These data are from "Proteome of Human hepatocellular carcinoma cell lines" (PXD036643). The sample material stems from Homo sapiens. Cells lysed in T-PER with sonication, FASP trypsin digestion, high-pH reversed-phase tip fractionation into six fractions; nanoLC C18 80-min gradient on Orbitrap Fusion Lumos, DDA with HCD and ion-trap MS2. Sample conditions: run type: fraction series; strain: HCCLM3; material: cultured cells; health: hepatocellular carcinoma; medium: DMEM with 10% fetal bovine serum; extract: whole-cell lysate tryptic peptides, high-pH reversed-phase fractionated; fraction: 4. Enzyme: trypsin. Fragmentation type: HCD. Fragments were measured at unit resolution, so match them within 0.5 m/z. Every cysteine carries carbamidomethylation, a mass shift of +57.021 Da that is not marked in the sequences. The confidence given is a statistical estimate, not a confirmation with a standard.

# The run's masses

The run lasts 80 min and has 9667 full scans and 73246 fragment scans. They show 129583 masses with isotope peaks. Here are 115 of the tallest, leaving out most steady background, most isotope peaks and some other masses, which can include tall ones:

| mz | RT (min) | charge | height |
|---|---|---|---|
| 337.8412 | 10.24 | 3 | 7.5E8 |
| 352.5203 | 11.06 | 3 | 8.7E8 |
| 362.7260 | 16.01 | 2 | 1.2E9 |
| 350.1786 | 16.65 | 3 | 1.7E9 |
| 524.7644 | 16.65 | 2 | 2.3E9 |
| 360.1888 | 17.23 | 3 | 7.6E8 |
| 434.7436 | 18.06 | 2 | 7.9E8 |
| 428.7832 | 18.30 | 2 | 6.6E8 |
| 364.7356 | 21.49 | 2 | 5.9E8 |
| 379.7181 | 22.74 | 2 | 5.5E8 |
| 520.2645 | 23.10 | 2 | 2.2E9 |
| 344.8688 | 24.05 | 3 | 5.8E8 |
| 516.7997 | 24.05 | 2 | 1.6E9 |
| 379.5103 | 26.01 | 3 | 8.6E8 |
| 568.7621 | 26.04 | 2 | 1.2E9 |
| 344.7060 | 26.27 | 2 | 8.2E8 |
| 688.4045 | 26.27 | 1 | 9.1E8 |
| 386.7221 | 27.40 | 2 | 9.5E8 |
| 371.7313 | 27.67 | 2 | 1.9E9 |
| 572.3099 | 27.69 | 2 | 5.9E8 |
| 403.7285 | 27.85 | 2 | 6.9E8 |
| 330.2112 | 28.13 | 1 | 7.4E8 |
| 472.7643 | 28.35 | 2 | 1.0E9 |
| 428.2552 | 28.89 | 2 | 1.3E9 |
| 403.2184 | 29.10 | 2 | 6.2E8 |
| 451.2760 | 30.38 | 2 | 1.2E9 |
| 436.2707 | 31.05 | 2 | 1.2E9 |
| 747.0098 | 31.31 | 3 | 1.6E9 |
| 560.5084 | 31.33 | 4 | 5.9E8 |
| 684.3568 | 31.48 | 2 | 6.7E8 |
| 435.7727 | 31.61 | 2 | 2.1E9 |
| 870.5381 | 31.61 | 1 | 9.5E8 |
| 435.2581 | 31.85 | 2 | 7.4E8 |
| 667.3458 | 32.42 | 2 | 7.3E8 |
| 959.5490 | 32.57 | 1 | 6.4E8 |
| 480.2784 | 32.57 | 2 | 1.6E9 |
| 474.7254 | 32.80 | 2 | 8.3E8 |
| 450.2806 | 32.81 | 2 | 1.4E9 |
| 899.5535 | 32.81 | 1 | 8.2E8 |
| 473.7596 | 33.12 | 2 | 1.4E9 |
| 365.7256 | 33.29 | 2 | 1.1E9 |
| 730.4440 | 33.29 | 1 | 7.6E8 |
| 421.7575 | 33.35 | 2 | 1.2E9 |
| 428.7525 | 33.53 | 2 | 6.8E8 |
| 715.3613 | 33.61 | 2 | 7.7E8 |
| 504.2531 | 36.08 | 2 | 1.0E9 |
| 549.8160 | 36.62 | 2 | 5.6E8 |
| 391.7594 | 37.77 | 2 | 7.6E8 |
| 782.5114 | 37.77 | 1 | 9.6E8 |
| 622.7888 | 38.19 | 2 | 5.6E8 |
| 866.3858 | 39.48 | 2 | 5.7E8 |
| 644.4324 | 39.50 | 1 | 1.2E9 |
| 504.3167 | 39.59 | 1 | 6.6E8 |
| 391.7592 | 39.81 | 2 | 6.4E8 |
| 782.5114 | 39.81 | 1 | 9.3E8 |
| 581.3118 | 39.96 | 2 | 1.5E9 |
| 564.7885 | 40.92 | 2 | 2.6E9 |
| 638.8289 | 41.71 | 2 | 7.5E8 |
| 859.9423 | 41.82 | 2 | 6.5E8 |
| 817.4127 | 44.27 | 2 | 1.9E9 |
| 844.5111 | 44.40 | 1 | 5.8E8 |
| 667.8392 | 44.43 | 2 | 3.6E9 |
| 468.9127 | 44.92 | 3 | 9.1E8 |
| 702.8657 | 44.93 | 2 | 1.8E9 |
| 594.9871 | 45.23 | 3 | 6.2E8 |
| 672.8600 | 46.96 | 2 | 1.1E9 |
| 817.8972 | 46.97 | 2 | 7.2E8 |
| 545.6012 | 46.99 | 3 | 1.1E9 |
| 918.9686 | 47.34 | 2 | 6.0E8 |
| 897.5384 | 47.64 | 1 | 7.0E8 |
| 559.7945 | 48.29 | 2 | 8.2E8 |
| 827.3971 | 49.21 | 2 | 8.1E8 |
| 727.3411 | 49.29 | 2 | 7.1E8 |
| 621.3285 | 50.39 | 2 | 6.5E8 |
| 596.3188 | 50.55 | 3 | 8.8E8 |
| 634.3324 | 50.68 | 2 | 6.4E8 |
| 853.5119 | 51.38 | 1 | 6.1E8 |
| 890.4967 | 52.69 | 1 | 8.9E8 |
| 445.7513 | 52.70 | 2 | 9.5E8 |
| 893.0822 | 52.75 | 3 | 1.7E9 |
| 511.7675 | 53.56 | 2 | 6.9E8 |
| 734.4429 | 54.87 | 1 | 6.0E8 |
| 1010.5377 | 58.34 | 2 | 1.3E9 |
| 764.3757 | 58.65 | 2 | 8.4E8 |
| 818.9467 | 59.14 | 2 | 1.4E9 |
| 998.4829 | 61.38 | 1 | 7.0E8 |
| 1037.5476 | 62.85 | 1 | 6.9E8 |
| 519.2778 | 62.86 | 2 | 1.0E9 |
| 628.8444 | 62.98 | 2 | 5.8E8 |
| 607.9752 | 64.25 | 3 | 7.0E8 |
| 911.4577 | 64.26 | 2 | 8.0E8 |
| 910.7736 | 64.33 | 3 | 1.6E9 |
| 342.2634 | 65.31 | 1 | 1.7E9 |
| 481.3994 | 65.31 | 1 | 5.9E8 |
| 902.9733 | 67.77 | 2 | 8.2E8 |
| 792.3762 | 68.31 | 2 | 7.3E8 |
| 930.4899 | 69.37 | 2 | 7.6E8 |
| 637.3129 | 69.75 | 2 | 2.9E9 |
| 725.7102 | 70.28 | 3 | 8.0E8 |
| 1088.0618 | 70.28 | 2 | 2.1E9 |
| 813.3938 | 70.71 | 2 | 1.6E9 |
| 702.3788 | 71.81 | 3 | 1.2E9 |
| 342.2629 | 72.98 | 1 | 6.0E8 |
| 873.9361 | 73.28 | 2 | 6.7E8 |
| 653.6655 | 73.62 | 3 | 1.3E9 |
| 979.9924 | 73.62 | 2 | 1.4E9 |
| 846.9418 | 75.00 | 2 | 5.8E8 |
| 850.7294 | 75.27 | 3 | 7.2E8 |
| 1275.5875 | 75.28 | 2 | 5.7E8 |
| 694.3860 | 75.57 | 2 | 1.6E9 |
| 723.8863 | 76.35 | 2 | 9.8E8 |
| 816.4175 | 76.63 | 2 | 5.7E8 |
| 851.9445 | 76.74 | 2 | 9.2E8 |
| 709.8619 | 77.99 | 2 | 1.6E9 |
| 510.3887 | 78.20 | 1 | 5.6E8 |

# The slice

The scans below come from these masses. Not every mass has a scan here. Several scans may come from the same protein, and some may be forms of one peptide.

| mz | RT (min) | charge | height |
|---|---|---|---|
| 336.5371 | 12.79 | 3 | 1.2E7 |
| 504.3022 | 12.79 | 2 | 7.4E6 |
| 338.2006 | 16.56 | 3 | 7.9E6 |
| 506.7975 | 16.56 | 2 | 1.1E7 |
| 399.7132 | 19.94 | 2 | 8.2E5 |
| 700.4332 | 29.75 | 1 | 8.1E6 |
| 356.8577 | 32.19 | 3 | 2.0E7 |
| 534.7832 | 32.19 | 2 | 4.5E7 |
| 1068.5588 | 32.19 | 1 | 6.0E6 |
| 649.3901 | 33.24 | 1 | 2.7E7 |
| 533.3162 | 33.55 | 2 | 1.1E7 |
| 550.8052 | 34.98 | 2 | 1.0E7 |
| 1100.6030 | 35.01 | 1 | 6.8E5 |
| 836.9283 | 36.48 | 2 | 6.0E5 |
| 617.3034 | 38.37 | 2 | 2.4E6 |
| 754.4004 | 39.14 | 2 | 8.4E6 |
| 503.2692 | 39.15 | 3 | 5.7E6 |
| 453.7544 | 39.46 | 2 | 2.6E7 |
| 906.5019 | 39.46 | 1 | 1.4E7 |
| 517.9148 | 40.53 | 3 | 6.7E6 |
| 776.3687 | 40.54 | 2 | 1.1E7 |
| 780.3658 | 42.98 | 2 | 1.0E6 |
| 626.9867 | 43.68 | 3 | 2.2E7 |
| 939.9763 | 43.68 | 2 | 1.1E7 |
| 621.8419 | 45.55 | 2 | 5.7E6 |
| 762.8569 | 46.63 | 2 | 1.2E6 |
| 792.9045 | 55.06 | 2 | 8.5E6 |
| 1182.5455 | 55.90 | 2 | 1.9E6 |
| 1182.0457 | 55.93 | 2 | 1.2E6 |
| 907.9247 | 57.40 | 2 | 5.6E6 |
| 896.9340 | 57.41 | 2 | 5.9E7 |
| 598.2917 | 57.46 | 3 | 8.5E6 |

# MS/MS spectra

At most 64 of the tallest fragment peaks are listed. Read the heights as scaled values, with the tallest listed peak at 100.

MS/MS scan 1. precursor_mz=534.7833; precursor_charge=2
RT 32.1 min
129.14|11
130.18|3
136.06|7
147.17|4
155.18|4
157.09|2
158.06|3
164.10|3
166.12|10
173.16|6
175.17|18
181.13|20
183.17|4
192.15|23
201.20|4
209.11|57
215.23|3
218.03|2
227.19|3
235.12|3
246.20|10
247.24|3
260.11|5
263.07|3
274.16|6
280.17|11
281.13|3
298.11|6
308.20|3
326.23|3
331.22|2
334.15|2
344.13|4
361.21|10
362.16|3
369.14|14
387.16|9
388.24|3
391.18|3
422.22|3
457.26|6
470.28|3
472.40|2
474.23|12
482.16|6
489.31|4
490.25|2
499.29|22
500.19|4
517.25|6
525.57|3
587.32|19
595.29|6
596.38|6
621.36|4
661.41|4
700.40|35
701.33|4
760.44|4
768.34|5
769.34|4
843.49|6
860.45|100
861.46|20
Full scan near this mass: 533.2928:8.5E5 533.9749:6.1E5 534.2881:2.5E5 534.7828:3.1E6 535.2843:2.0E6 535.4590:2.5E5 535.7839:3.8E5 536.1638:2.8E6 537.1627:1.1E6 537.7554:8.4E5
Fragment matches: 175.17 -> y_1; 361.21 -> y_3; 474.23 -> y_4; 587.32 -> y_5; 700.40 -> y_6; 860.45 -> y_7; 499.29 -> y_8^2+; 209.11 -> b_2; 369.14 -> b_3; 482.16 -> b_4; 595.29 -> b_5; 157.09 -> y_1-18; 158.06 -> y_1-17; 344.13 -> y_3-17; 457.26 -> y_4-17; 843.49 -> y_7-17; 181.13 -> a_2; 362.16 -> y_3 13C; 701.33 -> y_6 13C; 861.46 -> y_7 13C
Rank 1: AHCLLLGER
Estimated probability: 99%
Source protein: Nicotinate-nucleotide pyrophosphorylase [carboxylating] (QPRT, Q15274)

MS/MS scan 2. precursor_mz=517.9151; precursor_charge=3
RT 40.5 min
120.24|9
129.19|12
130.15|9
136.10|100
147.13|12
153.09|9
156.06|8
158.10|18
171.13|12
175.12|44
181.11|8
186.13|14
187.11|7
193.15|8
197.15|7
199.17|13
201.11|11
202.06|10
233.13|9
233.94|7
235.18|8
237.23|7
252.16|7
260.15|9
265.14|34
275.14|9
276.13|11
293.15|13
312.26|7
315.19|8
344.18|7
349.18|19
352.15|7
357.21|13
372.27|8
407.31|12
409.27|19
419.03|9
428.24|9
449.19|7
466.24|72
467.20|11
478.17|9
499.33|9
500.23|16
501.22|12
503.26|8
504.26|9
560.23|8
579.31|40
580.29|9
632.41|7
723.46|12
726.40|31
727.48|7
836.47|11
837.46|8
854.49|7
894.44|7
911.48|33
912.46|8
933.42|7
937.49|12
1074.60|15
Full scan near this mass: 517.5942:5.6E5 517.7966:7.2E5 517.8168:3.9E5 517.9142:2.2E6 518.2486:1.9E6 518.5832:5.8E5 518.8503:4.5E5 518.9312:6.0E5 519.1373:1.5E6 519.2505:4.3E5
Fragment matches: 175.12 -> y_1; 312.26 -> y_2; 409.27 -> y_3; 466.24 -> y_4; 579.31 -> y_5; 726.40 -> y_6; 854.49 -> y_7; 911.48 -> y_8; 1074.60 -> y_9; 293.15 -> b_2; 407.31 -> b_3; 478.17 -> b_4; 158.10 -> y_1-17; 449.19 -> y_4-17; 894.44 -> y_8-17; 275.14 -> b_2-18; 265.14 -> a_2; 136.10 -> Imm-Y; 467.20 -> y_4 13C; 580.29 -> y_5 13C; 727.48 -> y_6 13C; 912.46 -> y_8 13C
Rank 1: YENAYGQFIGPHR
Estimated probability: 99%
Source protein: Thioredoxin reductase 1, cytoplasmic (TXNRD1, Q16881)

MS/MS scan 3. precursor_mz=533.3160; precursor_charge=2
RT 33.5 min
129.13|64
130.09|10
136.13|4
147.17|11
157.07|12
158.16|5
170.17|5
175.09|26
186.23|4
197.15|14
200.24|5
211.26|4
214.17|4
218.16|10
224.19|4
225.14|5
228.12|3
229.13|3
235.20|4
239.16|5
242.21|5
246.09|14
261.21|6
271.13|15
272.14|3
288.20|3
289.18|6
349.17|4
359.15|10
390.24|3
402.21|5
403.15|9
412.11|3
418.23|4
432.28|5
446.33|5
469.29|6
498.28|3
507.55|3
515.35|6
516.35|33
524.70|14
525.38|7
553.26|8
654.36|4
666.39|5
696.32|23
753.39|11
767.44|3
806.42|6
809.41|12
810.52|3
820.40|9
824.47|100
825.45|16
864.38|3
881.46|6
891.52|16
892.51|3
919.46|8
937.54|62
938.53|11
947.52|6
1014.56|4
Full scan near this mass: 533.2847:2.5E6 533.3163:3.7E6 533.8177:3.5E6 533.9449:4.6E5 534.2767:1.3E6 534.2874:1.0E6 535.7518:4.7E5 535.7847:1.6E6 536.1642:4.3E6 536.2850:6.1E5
Fragment matches: 147.17 -> y_1; 246.09 -> y_2; 402.21 -> y_4; 654.36 -> y_6; 767.44 -> y_7; 824.47 -> y_8; 937.54 -> y_9; 469.29 -> y_9^2+; 242.21 -> b_2; 820.40 -> b_8; 919.46 -> b_9; 129.13 -> y_1-18; 228.12 -> y_2-18; 229.13 -> y_2-17; 806.42 -> y_8-18; 224.19 -> b_2-18; 225.14 -> b_2-17; 214.17 -> a_2; 271.13 -> a_3; 891.52 -> a_9; 825.45 -> y_8 13C; 938.53 -> y_9 13C
Rank 1: KIGLETVGVK, carrying a sodium ion in place of a proton (+21.982 Da) at an undetermined site
Estimated probability: 90%
Source protein: Thioredoxin reductase 1, cytoplasmic (TXNRD1, Q16881)

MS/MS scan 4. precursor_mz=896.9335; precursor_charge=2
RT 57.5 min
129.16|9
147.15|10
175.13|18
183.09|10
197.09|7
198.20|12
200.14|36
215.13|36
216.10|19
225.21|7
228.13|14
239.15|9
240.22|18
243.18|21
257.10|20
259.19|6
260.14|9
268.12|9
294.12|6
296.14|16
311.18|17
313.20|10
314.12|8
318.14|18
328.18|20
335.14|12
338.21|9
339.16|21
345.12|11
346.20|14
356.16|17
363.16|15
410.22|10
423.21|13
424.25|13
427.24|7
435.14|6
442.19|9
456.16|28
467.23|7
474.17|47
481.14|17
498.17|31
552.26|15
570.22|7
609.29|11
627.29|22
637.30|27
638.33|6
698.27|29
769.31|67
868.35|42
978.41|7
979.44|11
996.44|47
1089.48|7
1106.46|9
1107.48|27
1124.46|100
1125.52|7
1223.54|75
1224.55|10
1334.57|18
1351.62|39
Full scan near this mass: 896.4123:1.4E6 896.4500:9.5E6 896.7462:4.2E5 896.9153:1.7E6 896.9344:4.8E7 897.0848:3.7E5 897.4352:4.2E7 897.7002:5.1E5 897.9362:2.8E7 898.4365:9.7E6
Fragment matches: 175.13 -> y_1; 335.14 -> y_2; 498.17 -> y_3; 627.29 -> y_4; 698.27 -> y_5; 769.31 -> y_6; 868.35 -> y_7; 435.14 -> y_7^2+; 996.44 -> y_8; 1124.46 -> y_9; 1223.54 -> y_10; 1351.62 -> y_11; 243.18 -> b_2; 314.12 -> b_3; 442.19 -> b_4; 570.22 -> b_5; 318.14 -> y_2-17; 481.14 -> y_3-17; 609.29 -> y_4-18; 978.41 -> y_8-18; 979.44 -> y_8-17; 1106.46 -> y_9-18; 1107.48 -> y_9-17; 1334.57 -> y_11-17; 225.21 -> b_2-18; 296.14 -> b_3-18; 424.25 -> b_4-18; 552.26 -> b_5-18; 215.13 -> a_2; 1125.52 -> y_9 13C; 1224.55 -> y_10 13C
Rank 1: ELAQQVQQVAAEYCR
Estimated probability: 99%
Source protein: Probable ATP-dependent RNA helicase DDX5 (DDX5, P17844)

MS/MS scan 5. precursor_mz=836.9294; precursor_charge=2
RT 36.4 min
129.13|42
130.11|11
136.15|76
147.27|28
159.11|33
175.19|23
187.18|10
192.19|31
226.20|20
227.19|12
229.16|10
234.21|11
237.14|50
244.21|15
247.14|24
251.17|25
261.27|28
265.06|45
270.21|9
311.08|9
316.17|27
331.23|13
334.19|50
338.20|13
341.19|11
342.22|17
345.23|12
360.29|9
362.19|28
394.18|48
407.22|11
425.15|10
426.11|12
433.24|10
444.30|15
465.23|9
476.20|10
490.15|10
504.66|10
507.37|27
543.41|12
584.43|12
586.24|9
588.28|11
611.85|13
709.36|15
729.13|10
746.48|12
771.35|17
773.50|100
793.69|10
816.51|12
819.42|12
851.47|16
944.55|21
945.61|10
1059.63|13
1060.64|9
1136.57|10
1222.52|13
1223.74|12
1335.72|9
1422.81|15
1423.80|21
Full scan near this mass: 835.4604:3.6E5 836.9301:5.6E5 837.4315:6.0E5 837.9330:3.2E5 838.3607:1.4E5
Fragment matches: 147.27 -> y_1; 261.27 -> y_2; 362.19 -> y_3; 588.28 -> y_5; 816.51 -> y_7; 944.55 -> y_8; 1059.63 -> y_9; 1222.52 -> y_10; 611.85 -> y_10^2+; 265.06 -> b_2; 729.13 -> b_6; 543.41 -> b_9^2+; 129.13 -> y_1-18; 244.21 -> y_2-17; 345.23 -> y_3-17; 247.14 -> b_2-18; 334.19 -> b_3-18; 433.24 -> b_4-18; 237.14 -> a_2; 586.24 -> a_5; 945.61 -> y_8 13C; 1060.64 -> y_9 13C
Rank 1: YTSVYDKNNLLTNK
Estimated probability: 99%
Source protein: Guanine deaminase (GDA, Q9Y2T3)

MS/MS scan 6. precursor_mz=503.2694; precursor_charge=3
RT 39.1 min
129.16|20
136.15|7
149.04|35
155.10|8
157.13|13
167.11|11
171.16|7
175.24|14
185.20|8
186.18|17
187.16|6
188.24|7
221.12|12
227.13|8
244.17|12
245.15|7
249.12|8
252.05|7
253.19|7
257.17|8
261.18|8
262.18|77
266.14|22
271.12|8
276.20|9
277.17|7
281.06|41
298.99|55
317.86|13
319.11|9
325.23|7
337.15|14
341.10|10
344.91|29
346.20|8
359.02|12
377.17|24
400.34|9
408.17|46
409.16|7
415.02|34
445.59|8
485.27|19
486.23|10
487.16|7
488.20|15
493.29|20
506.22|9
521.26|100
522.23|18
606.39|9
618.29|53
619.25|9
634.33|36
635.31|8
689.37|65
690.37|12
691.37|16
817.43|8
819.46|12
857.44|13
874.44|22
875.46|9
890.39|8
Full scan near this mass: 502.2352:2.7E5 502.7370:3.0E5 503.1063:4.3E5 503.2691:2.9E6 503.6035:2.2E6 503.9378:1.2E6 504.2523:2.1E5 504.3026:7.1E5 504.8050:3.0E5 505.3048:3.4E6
Fragment matches: 175.24 -> y_1; 262.18 -> y_2; 377.17 -> y_3; 618.29 -> y_5; 689.37 -> y_6; 817.43 -> y_7; 874.44 -> y_8; 266.14 -> b_2; 337.15 -> b_3; 408.17 -> b_4; 521.26 -> b_5; 261.18 -> b_5^2+; 634.33 -> b_6; 317.86 -> b_6^2+; 691.37 -> b_7; 346.20 -> b_7^2+; 819.46 -> b_8; 890.39 -> b_9; 445.59 -> b_9^2+; 157.13 -> y_1-18; 244.17 -> y_2-18; 488.20 -> y_4-17; 857.44 -> y_8-17; 249.12 -> b_2-17; 606.39 -> a_6; 493.29 -> a_5 or b_10-18^2+; 522.23 -> b_5 13C; 619.25 -> y_5 13C; 635.31 -> b_6 13C; 690.37 -> y_6 13C; 875.46 -> y_8 13C
Rank 1: HQAALLGQALQDSR
Estimated probability: 99%
Source protein: Thioredoxin reductase 1, cytoplasmic (TXNRD1, Q16881)

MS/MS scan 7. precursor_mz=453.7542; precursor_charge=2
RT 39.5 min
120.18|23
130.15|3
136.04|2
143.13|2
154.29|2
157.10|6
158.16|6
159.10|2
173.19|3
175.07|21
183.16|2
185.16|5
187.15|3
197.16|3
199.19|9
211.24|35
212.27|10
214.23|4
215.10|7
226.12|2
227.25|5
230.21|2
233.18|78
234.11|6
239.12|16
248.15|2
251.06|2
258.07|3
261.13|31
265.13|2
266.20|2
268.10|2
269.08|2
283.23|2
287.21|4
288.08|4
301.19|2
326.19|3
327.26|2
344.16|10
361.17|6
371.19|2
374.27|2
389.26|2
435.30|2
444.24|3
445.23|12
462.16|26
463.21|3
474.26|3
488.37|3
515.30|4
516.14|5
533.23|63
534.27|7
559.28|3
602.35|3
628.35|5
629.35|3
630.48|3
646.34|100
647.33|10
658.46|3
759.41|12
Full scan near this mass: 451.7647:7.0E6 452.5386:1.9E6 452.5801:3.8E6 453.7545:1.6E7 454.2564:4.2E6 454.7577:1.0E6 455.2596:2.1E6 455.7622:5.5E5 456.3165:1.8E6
Fragment matches: 175.07 -> y_1; 361.17 -> y_3; 462.16 -> y_4; 533.23 -> y_5; 646.34 -> y_6; 759.41 -> y_7; 261.13 -> b_2; 374.27 -> b_3; 157.10 -> y_1-18; 344.16 -> y_3-17; 444.24 -> y_4-18; 515.30 -> y_5-18; 628.35 -> y_6-18; 233.18 -> a_2; 463.21 -> y_4 13C; 534.27 -> y_5 13C; 647.33 -> y_6 13C
Rank 1: FLIATGER
Estimated probability: 99%
Source protein: Thioredoxin reductase 1, cytoplasmic (TXNRD1, Q16881)

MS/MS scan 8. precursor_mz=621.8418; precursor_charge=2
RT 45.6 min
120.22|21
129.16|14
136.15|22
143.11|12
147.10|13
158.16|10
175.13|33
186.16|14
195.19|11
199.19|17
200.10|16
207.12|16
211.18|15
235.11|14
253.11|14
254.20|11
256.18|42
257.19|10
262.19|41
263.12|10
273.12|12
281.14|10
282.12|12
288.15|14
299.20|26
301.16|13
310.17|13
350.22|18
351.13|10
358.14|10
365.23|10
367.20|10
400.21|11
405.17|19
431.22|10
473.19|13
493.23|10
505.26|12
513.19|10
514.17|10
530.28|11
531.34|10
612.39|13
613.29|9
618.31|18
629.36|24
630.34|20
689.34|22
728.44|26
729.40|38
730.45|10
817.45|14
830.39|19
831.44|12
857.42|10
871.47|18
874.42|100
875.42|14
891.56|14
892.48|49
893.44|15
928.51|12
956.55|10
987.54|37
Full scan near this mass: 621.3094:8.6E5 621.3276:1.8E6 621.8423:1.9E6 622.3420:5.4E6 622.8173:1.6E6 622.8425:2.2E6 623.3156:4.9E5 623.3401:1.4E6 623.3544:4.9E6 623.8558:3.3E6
Relative to scan 6, this peptide measures about 265.12 Da lighter. The peaks in common include scan 6's y_1, y_2, y_5, y_6, y_7 and y_8. Moved by the same mass: scan 6's b_4 to 143.11 (b_2 here), b_5 to 256.18 (b_3 here).
Fragment matches: 175.13 -> y_1; 262.19 -> y_2; 505.26 -> y_4; 618.31 -> y_5; 689.34 -> y_6; 817.45 -> y_7; 874.42 -> y_8; 987.54 -> y_9; 143.11 -> b_2; 256.18 -> b_3; 857.42 -> y_8-17; 875.42 -> y_8 13C
Rank 1: AALLGQALQDSR
Estimated probability: 99%
Source protein: Thioredoxin reductase 1, cytoplasmic (TXNRD1, Q16881)

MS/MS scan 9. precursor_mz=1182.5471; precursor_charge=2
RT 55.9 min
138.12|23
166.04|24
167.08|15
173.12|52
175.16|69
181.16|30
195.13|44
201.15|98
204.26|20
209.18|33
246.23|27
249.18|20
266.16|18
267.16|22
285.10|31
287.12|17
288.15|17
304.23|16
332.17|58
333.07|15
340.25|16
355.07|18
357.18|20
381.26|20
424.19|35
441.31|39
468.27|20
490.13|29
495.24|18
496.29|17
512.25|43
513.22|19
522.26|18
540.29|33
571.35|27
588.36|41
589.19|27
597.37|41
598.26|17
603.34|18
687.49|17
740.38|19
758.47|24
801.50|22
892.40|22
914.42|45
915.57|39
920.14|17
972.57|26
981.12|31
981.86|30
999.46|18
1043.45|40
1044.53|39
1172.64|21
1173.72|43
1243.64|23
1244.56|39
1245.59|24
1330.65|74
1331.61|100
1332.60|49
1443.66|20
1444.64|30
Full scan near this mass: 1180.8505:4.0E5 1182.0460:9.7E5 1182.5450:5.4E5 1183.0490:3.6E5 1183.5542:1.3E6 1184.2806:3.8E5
Fragment matches: 175.16 -> y_1; 441.31 -> y_3; 588.36 -> y_4; 687.49 -> y_5; 801.50 -> y_6; 914.42 -> y_7; 1043.45 -> y_8; 1172.64 -> y_9; 1243.64 -> y_10; 1330.65 -> y_11; 1443.66 -> y_12; 981.12 -> y_16^2+; 201.15 -> b_2; 332.17 -> b_3; 540.29 -> b_5; 597.37 -> b_6; 287.12 -> y_2-17; 424.19 -> y_3-17; 571.35 -> y_4-17; 522.26 -> b_5-18; 173.12 -> a_2; 512.25 -> a_5; 892.40 -> a_8; 304.23 -> y_2 or a_3; 598.26 -> b_6 13C
Rank 1: TVMAHGCYLSAEELNVFHER as its M+1 isotope
Estimated probability: 99%
Source protein: Guanine deaminase (GDA, Q9Y2T3)

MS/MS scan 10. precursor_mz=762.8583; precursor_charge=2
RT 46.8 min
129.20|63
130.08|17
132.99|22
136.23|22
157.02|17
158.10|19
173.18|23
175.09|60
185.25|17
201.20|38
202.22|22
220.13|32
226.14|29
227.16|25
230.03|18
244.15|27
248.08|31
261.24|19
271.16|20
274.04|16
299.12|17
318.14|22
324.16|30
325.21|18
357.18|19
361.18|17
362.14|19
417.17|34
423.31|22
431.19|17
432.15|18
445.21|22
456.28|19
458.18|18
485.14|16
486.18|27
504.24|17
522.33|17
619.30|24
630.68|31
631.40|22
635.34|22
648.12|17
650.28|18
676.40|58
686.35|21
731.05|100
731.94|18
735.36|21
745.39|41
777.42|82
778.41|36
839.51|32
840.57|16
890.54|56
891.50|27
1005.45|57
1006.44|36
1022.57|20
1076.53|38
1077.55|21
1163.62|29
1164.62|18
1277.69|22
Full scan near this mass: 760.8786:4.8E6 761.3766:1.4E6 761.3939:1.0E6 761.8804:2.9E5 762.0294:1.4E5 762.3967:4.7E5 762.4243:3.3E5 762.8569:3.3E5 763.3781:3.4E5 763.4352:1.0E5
Fragment matches: 175.09 -> y_1; 522.33 -> y_4; 619.30 -> y_5; 676.40 -> y_6; 777.42 -> y_7; 890.54 -> y_8; 1005.45 -> y_9; 1076.53 -> y_10; 1163.62 -> y_11; 1277.69 -> y_12; 248.08 -> b_2; 362.14 -> b_3; 635.34 -> b_6; 157.02 -> y_1-18; 158.10 -> y_1-17; 271.16 -> y_2-17; 417.17 -> y_3-18; 504.24 -> y_4-18; 230.03 -> b_2-18; 431.19 -> b_4-18; 432.15 -> b_4-17; 132.99 -> a_1; 220.13 -> a_2; 778.41 -> y_7 13C; 891.50 -> y_8 13C; 1006.44 -> y_9 13C; 1077.55 -> y_10 13C; 1164.62 -> y_11 13C
Rank 1: CSNSADITGPSFIR
Estimated probability: 99%
Source protein: Rho GTPase-activating protein 29 (ARHGAP29, Q52LW3)

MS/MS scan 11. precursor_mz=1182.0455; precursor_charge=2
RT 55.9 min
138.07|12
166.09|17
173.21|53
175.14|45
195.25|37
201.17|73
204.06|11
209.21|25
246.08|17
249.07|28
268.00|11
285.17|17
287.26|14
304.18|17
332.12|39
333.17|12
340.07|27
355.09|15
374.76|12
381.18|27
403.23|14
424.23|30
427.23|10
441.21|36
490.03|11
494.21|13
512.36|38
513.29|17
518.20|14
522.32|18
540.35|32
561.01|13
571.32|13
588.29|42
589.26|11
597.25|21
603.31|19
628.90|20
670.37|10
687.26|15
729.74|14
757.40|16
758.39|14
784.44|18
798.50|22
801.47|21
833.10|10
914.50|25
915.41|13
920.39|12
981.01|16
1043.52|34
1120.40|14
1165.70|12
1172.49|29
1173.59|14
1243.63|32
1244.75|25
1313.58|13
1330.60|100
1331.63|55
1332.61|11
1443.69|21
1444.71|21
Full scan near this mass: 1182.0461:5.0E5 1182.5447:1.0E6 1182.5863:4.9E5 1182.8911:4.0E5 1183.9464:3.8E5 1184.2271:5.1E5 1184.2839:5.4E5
Fragment matches: 175.14 -> y_1; 441.21 -> y_3; 588.29 -> y_4; 687.26 -> y_5; 801.47 -> y_6; 914.50 -> y_7; 1043.52 -> y_8; 1172.49 -> y_9; 1243.63 -> y_10; 1330.60 -> y_11; 1443.69 -> y_12; 981.01 -> y_16^2+; 201.17 -> b_2; 332.12 -> b_3; 403.23 -> b_4; 540.35 -> b_5; 597.25 -> b_6; 757.40 -> b_7; 920.39 -> b_8; 1120.40 -> b_10; 424.23 -> y_3-17; 571.32 -> y_4-17; 670.37 -> y_5-17; 784.44 -> y_6-17; 1313.58 -> y_11-17; 522.32 -> b_5-18; 173.21 -> a_2; 512.36 -> a_5; 304.18 -> y_2 or a_3; 589.26 -> y_4 13C; 915.41 -> y_7 13C; 1173.59 -> y_9 13C; 1244.75 -> y_10 13C; 1331.63 -> y_11 13C; 1444.71 -> y_12 13C
Rank 1: TVMAHGCYLSAEELNVFHER
Estimated probability: 99%
Source protein: Guanine deaminase (GDA, Q9Y2T3)

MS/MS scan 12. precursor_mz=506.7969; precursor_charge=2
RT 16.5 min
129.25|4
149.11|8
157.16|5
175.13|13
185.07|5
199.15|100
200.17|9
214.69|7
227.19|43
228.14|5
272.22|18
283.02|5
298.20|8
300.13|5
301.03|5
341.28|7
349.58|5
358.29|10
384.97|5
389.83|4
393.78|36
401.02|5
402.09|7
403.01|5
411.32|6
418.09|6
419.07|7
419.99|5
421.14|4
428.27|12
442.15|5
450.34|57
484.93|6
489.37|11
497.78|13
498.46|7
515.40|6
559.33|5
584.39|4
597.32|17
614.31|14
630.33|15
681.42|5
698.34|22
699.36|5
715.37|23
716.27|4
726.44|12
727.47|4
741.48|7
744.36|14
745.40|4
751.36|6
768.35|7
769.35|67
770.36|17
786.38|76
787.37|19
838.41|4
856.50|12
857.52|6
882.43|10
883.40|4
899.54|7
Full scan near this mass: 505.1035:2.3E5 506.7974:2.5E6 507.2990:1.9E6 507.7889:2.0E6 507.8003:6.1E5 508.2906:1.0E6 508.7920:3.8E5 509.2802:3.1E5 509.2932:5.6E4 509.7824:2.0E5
Fragment matches: 175.13 -> y_1; 272.22 -> y_2; 428.27 -> y_3; 614.31 -> y_5; 715.37 -> y_6; 358.29 -> y_6^2+; 786.38 -> y_7; 393.78 -> y_7^2+; 899.54 -> y_8; 450.34 -> y_8^2+; 227.19 -> b_2; 298.20 -> b_3; 741.48 -> b_7; 838.41 -> b_8; 157.16 -> y_1-18; 597.32 -> y_5-17; 698.34 -> y_6-17; 768.35 -> y_7-18; 769.35 -> y_7-17; 882.43 -> y_8-17; 199.15 -> a_2; 497.78 -> prec-18^2+; 699.36 -> y_6-17 13C; 716.27 -> y_6 13C; 770.36 -> y_7-17 13C; 787.37 -> y_7 13C; 883.40 -> y_8-17 13C
Rank 1: LIATGERPR
Estimated probability: 99%
Source protein: Thioredoxin reductase 1, cytoplasmic (TXNRD1, Q16881)

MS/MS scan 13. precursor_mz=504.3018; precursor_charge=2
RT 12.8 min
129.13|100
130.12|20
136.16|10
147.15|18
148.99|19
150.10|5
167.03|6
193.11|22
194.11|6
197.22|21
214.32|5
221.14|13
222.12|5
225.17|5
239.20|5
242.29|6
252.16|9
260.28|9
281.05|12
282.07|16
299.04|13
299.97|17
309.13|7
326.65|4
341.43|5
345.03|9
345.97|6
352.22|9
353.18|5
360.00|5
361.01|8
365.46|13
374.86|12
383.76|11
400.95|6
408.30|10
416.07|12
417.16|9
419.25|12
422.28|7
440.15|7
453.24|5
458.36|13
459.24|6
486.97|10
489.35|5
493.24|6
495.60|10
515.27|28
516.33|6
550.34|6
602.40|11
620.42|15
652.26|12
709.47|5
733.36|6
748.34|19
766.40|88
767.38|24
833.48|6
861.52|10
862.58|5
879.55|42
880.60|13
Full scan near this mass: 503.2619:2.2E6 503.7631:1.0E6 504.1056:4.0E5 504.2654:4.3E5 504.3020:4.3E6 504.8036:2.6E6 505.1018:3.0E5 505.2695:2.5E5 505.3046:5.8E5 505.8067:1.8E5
Fragment matches: 147.15 -> y_1; 260.28 -> y_2; 361.01 -> y_3; 458.36 -> y_4; 515.27 -> y_5; 652.26 -> y_6; 326.65 -> y_6^2+; 709.47 -> y_7; 766.40 -> y_8; 383.76 -> y_8^2+; 879.55 -> y_9; 299.04 -> b_3; 493.24 -> b_5; 550.34 -> b_6; 748.34 -> b_8; 861.52 -> b_9; 129.13 -> y_1-18; 225.17 -> b_2-17; 281.05 -> b_3-18; 282.07 -> b_3-17; 214.32 -> a_2; 833.48 -> a_9; 374.86 -> b_8^2+ or y_8-18^2+; 495.60 -> prec-18^2+; 516.33 -> y_5 13C; 767.38 -> y_8 13C; 880.60 -> y_9 13C
Rank 1: KIGGHGPTLK
Estimated probability: 99%
Source protein: Thioredoxin reductase 1, cytoplasmic (TXNRD1, Q16881)

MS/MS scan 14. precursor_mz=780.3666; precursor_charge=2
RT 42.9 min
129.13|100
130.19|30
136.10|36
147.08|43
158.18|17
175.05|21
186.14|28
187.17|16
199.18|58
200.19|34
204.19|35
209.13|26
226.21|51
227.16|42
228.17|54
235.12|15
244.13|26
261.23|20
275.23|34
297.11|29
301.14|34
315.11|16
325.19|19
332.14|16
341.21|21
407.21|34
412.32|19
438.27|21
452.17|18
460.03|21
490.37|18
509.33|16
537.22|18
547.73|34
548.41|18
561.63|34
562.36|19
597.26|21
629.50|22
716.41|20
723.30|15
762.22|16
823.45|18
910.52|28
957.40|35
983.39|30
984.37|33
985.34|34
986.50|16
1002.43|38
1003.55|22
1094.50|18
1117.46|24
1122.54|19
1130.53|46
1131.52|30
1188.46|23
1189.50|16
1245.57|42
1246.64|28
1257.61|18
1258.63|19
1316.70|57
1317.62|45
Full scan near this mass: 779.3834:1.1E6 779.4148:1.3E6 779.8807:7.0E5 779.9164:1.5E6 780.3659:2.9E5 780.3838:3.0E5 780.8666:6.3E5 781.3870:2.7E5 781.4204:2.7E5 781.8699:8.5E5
Fragment matches: nothing assigned
Rank 1: no confident match

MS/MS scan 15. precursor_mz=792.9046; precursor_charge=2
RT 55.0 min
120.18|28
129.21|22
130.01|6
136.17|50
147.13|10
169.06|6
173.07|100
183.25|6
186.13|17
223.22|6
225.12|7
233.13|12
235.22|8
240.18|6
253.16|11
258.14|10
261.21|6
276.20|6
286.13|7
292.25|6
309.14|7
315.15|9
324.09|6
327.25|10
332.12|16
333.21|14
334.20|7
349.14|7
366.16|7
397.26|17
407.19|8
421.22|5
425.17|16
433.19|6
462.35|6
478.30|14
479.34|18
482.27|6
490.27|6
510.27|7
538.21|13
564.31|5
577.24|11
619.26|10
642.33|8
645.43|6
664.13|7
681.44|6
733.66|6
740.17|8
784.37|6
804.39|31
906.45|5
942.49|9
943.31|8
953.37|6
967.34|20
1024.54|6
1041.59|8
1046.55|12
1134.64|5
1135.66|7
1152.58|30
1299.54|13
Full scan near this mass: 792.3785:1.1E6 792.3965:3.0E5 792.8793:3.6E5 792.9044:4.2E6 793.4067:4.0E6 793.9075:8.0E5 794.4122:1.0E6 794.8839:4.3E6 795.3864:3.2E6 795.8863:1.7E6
Fragment matches: 173.07 -> y_2; 286.13 -> y_3; 433.19 -> y_4; 327.25 -> b_3; 490.27 -> b_4; 619.26 -> b_5; 804.39 -> b_7; 967.34 -> b_8; 1024.54 -> b_9; 1152.58 -> b_10; 1299.54 -> b_11; 309.14 -> b_3-18; 1134.64 -> b_10-18; 462.35 -> a_4; 120.18 -> Imm-F; 136.17 -> Imm-Y
Rank 1: KVVYENAYGQFIGP
Estimated probability: 99%
Source protein: Thioredoxin reductase 1, cytoplasmic (TXNRD1, Q16881)

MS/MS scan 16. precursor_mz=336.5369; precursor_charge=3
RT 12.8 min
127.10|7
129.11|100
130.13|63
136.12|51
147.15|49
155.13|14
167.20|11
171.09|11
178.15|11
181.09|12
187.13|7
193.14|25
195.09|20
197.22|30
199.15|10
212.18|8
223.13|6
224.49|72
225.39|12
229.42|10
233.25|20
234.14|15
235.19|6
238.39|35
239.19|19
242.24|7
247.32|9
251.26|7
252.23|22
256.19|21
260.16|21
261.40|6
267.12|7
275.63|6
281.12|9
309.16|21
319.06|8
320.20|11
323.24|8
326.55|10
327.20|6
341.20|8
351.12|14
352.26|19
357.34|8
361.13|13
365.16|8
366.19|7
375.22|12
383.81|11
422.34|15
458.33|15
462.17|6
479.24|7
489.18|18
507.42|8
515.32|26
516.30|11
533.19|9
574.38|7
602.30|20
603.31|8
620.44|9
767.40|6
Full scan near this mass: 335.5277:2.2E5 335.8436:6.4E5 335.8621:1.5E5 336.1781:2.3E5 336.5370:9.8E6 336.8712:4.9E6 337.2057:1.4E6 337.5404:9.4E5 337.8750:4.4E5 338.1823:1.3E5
The same neutral mass as scan 13, in a different charge state and at about the same time. Shared peaks include scan 13's y_1, y_2, y_3, y_4, y_5 and y_8^2+.
Fragment matches: 147.15 -> y_1; 260.16 -> y_2; 361.13 -> y_3; 181.09 -> y_3^2+; 458.33 -> y_4; 515.32 -> y_5; 383.81 -> y_8^2+; 247.32 -> b_5^2+; 275.63 -> b_6^2+; 129.11 -> y_1-18; 238.39 -> b_5-18^2+; 422.34 -> b_9-18^2+; 516.30 -> y_5 13C
Rank 1: KIGGHGPTLK
Estimated probability: 99%
Source protein: Thioredoxin reductase 1, cytoplasmic (TXNRD1, Q16881)

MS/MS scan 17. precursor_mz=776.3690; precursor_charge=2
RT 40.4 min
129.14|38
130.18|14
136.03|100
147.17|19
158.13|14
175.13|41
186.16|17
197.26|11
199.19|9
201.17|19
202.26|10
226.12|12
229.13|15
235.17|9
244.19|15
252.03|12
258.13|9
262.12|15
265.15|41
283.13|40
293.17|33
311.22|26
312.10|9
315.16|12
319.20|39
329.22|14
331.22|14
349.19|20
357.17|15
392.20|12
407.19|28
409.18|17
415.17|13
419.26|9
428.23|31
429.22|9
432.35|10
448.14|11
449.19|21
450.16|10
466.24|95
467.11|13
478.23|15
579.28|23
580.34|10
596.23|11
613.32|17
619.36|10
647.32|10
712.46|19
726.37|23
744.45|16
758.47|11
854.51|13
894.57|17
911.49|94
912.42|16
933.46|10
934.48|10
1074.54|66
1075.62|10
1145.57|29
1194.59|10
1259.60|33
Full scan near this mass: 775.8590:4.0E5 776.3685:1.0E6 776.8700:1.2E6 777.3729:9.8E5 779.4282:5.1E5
Same neutral mass as scan 2, at another charge and at about the same time. Recurring here: scan 2's y_1, y_3, y_4, y_5, y_6, y_7, y_8 and y_9.
Fragment matches: 175.13 -> y_1; 409.18 -> y_3; 466.24 -> y_4; 579.28 -> y_5; 726.37 -> y_6; 854.51 -> y_7; 428.23 -> y_7^2+; 911.49 -> y_8; 1074.54 -> y_9; 1145.57 -> y_10; 1259.60 -> y_11; 293.17 -> b_2; 407.19 -> b_3; 478.23 -> b_4; 158.13 -> y_1-17; 392.20 -> y_3-17; 448.14 -> y_4-18; 449.19 -> y_4-17; 265.15 -> a_2; 613.32 -> a_5; 467.11 -> y_4 13C; 580.34 -> y_5 13C; 912.42 -> y_8 13C; 1075.62 -> y_9 13C
Rank 1: YENAYGQFIGPHR
Estimated probability: 99%
Source protein: Thioredoxin reductase 1, cytoplasmic (TXNRD1, Q16881)

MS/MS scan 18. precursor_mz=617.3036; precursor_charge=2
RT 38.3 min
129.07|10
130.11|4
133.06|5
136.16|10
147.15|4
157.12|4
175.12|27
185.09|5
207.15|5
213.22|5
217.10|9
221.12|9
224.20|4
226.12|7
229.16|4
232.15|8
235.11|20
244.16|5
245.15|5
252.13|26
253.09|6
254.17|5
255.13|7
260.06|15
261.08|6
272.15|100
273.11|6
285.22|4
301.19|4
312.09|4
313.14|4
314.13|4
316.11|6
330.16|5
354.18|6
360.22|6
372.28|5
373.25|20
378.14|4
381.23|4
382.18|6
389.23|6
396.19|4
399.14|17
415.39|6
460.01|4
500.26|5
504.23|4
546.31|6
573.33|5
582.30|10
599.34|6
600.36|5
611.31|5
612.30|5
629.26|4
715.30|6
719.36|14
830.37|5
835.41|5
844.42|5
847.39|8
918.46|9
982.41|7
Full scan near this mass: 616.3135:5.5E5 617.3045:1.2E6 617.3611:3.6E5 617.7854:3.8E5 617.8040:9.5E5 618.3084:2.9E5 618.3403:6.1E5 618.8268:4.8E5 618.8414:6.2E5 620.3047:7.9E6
Fragment matches: 175.12 -> y_1; 272.15 -> y_2; 835.41 -> y_7; 982.41 -> y_8; 252.13 -> b_2; 399.14 -> b_3; 546.31 -> b_4; 847.39 -> b_7; 157.12 -> y_1-18; 255.13 -> y_2-17; 235.11 -> b_2-17; 381.23 -> b_3-18; 382.18 -> b_3-17; 629.26 -> b_5-18; 830.37 -> b_7-17
Rank 1: NHFFTVTDPR
Estimated probability: 99%
Source protein: Sideroflexin-1 (SFXN1, Q9H9B4)

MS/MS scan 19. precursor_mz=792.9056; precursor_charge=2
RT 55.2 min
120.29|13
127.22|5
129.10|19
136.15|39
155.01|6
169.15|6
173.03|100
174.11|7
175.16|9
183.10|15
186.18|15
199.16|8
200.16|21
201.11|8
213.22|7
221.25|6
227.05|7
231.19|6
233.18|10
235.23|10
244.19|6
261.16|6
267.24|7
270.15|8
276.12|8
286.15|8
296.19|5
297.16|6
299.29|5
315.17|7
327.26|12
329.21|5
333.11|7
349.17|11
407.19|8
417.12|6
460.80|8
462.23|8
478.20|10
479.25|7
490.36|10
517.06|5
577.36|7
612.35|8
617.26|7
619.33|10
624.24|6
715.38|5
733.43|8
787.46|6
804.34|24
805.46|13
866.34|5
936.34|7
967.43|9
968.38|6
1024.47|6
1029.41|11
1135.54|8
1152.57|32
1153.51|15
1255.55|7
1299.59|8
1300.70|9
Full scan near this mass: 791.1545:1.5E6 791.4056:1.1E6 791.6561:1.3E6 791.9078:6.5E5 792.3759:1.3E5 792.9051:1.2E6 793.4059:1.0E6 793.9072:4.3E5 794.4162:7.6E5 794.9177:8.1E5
The same precursor as scan 15 and at about the same time. The peaks in common include scan 15's b_5, b_7, b_8, b_9, b_10, b_11, y_2 and y_3.
Fragment matches: 173.03 -> y_2; 286.15 -> y_3; 327.26 -> b_3; 490.36 -> b_4; 619.33 -> b_5; 733.43 -> b_6; 804.34 -> b_7; 967.43 -> b_8; 1024.47 -> b_9; 1152.57 -> b_10; 1299.59 -> b_11; 155.01 -> y_2-18; 715.38 -> b_6-18; 787.46 -> b_7-17; 1135.54 -> b_10-17; 200.16 -> a_2; 299.29 -> a_3; 462.23 -> a_4; 136.15 -> Imm-Y; 805.46 -> b_7 13C; 968.38 -> b_8 13C; 1153.51 -> b_10 13C
Rank 1: KVVYENAYGQFIGP
Estimated probability: 99%
Source protein: Thioredoxin reductase 1, cytoplasmic (TXNRD1, Q16881)

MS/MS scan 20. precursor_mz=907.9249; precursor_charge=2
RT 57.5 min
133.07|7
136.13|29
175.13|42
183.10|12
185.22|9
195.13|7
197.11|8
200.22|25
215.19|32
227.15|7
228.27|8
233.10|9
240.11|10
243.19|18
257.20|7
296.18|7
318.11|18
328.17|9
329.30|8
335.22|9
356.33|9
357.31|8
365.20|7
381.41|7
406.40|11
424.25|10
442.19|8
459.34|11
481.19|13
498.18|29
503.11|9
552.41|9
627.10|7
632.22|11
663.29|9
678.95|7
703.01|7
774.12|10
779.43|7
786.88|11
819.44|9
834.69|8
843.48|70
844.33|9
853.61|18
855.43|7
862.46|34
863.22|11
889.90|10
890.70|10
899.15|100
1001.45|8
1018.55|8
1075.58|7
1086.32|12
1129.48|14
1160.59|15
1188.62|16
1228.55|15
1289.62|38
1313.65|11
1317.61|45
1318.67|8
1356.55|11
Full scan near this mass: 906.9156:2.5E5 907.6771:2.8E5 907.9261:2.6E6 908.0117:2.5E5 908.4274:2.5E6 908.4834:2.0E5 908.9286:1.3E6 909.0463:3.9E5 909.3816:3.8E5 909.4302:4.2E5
Fragment matches: nothing assigned
Rank 1: unidentified

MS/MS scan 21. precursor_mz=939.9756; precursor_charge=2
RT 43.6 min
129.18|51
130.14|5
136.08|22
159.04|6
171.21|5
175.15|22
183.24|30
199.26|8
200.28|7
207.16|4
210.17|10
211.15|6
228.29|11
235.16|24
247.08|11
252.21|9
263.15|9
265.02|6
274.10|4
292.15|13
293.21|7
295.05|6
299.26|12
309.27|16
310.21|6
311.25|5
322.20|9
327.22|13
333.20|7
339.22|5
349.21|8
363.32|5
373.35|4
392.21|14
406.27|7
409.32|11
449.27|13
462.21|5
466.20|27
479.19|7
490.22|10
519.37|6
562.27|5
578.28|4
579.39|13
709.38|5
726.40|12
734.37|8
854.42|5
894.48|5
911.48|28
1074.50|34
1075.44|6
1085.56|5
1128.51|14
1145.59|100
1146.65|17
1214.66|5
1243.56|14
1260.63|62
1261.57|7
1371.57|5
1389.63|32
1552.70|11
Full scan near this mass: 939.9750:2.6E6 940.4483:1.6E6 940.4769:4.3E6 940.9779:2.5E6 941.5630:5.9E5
Relative to scan 2, the neutral mass is about 327.21 Da heavier. Recurring here: that scan's y_1, y_3, y_4, y_5, y_6, y_7, y_8 and y_9. Shifted by that mass: scan 2's b_3 to 734.37 (b_6 here).
Fragment matches: 175.15 -> y_1; 409.32 -> y_3; 466.20 -> y_4; 579.39 -> y_5; 726.40 -> y_6; 854.42 -> y_7; 911.48 -> y_8; 1074.50 -> y_9; 1145.59 -> y_10; 1260.63 -> y_11; 1389.63 -> y_12; 1552.70 -> y_13; 228.29 -> b_2; 327.22 -> b_3; 490.22 -> b_4; 734.37 -> b_6; 295.05 -> y_2-17; 392.21 -> y_3-17; 449.27 -> y_4-17; 562.27 -> y_5-17; 709.38 -> y_6-17; 894.48 -> y_8-17; 1128.51 -> y_10-17; 1243.56 -> y_11-17; 1371.57 -> y_12-18; 210.17 -> b_2-18; 309.27 -> b_3-18; 299.26 -> a_3; 462.21 -> a_4; 136.08 -> Imm-Y; 1075.44 -> y_9 13C; 1146.65 -> y_10 13C; 1261.57 -> y_11 13C
Rank 1: KVVYEN[+0.9840]AYGQFIGPHR
Estimated probability: 99%
Source protein: Thioredoxin reductase 1, cytoplasmic (TXNRD1, Q16881)

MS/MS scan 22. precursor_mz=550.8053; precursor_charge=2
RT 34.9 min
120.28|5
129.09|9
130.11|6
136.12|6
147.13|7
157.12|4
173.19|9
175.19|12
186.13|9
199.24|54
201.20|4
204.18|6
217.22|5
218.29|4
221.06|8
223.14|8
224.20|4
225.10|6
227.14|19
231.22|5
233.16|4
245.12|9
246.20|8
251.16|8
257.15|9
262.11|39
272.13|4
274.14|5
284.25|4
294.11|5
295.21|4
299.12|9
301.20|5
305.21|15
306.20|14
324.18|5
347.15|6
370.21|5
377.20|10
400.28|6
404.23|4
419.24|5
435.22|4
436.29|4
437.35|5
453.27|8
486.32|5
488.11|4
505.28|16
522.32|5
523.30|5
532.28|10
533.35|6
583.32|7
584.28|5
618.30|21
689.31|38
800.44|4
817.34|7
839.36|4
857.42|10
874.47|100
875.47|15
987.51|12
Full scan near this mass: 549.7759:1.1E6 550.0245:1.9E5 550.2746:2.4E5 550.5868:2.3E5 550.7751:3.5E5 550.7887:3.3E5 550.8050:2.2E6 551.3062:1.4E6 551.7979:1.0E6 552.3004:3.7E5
Compared with scan 8, the neutral mass is about 142.07 Da lighter. Shared peaks include that scan's y_1, y_2, y_4, y_5, y_6, y_7, y_8 and y_9.
Fragment matches: 175.19 -> y_1; 262.11 -> y_2; 377.20 -> y_3; 505.28 -> y_4; 618.30 -> y_5; 689.31 -> y_6; 817.34 -> y_7; 874.47 -> y_8; 987.51 -> y_9; 227.14 -> b_2; 284.25 -> b_3; 839.36 -> b_8; 157.12 -> y_1-18; 245.12 -> y_2-17; 488.11 -> y_4-17; 800.44 -> y_7-17; 857.42 -> y_8-17; 199.24 -> a_2; 875.47 -> y_8 13C
Rank 1: LLGQALQDSR
Estimated probability: 99%
Source protein: Thioredoxin reductase 1, cytoplasmic (TXNRD1, Q16881)

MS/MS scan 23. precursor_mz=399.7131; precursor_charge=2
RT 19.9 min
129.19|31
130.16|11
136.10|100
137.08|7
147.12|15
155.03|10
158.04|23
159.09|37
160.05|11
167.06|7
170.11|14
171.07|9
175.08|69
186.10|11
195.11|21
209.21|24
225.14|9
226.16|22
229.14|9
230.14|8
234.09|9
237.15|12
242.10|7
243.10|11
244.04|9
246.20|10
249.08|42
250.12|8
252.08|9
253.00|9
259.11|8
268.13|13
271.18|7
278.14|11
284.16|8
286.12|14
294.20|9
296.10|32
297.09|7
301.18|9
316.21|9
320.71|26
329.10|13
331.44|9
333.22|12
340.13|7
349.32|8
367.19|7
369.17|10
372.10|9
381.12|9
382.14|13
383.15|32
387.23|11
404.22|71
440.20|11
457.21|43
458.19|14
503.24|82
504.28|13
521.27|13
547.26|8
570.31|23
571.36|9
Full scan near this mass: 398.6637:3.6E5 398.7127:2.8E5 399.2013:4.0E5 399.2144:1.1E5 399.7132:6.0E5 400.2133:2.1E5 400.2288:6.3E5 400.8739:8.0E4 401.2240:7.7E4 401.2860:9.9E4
Fragment matches: 175.08 -> y_1; 333.22 -> y_3; 404.22 -> y_4; 503.24 -> y_5; 349.32 -> y_7^2+; 159.09 -> b_2; 296.10 -> b_3; 158.04 -> y_1-17; 259.11 -> y_2-17; 340.13 -> y_7-18^2+; 278.14 -> b_3-18; 268.13 -> a_3; 367.19 -> a_4; 504.28 -> y_5 13C
Rank 1: TGHVAGTR
Estimated probability: 99%
Source protein: Nicotinate-nucleotide pyrophosphorylase [carboxylating] (QPRT, Q15274)

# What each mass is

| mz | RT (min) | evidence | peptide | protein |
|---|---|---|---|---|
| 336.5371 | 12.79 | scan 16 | KIGGHGPTLK | TXNRD1 |
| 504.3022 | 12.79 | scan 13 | KIGGHGPTLK | TXNRD1 |
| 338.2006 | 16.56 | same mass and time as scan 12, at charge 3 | LIATGERPR | TXNRD1 |
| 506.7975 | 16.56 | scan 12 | LIATGERPR | TXNRD1 |
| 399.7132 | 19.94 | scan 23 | TGHVAGTR | QPRT |
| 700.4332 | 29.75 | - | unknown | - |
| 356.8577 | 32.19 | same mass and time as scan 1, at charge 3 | AHCLLLGER | QPRT |
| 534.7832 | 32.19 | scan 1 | AHCLLLGER | QPRT |
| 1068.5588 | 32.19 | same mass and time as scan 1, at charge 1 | AHCLLLGER | QPRT |
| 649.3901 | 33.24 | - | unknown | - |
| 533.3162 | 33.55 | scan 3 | KIGLETVGVK, carrying a sodium ion in place of a proton (+21.982 Da) at an undetermined site | TXNRD1 |
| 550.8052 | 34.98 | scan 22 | LLGQALQDSR | TXNRD1 |
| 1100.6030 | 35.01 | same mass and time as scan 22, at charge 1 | LLGQALQDSR | TXNRD1 |
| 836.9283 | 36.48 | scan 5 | YTSVYDKNNLLTNK | GDA |
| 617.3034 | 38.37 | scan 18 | NHFFTVTDPR | SFXN1 |
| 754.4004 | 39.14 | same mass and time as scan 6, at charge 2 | HQAALLGQALQDSR | TXNRD1 |
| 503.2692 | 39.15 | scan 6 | HQAALLGQALQDSR | TXNRD1 |
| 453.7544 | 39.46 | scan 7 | FLIATGER | TXNRD1 |
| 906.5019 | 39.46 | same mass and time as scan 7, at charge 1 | FLIATGER | TXNRD1 |
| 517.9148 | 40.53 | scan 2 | YENAYGQFIGPHR | TXNRD1 |
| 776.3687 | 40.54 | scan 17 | YENAYGQFIGPHR | TXNRD1 |
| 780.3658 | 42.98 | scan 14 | unknown | - |
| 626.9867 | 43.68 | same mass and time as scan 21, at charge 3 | KVVYEN[+0.9840]AYGQFIGPHR | TXNRD1 |
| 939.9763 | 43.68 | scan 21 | KVVYEN[+0.9840]AYGQFIGPHR | TXNRD1 |
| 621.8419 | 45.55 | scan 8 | AALLGQALQDSR | TXNRD1 |
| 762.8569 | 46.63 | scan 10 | CSNSADITGPSFIR | ARHGAP29 |
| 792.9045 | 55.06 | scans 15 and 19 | KVVYENAYGQFIGP | TXNRD1 |
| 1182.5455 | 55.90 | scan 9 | TVMAHGCYLSAEELNVFHER as its M+1 isotope | GDA |
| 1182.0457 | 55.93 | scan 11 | TVMAHGCYLSAEELNVFHER | GDA |
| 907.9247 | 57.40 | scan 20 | unknown | - |
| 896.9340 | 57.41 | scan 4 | ELAQQVQQVAAEYCR | DDX5 |
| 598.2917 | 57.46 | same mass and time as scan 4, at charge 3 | ELAQQVQQVAAEYCR | DDX5 |

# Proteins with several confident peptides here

- Scans 1 and 23: 2 peptides of Nicotinate-nucleotide pyrophosphorylase [carboxylating] (QPRT, Q15274). These scans cover residues 94-102 and 131-138 of its 297 residues.
- Scans 2, 3, 6, 7, 8, 12, 13, 15, 16, 17, 19, 21 and 22: 10 peptides of Thioredoxin reductase 1, cytoplasmic (TXNRD1, Q16881). These scans cover residues 129-138, 221-234, 274-289, 307-316 and 449-458 of its 649 residues.
- Scans 5, 9 and 11: 2 peptides of Guanine deaminase (GDA, Q9Y2T3). These scans cover residues 261-294 of its 454 residues.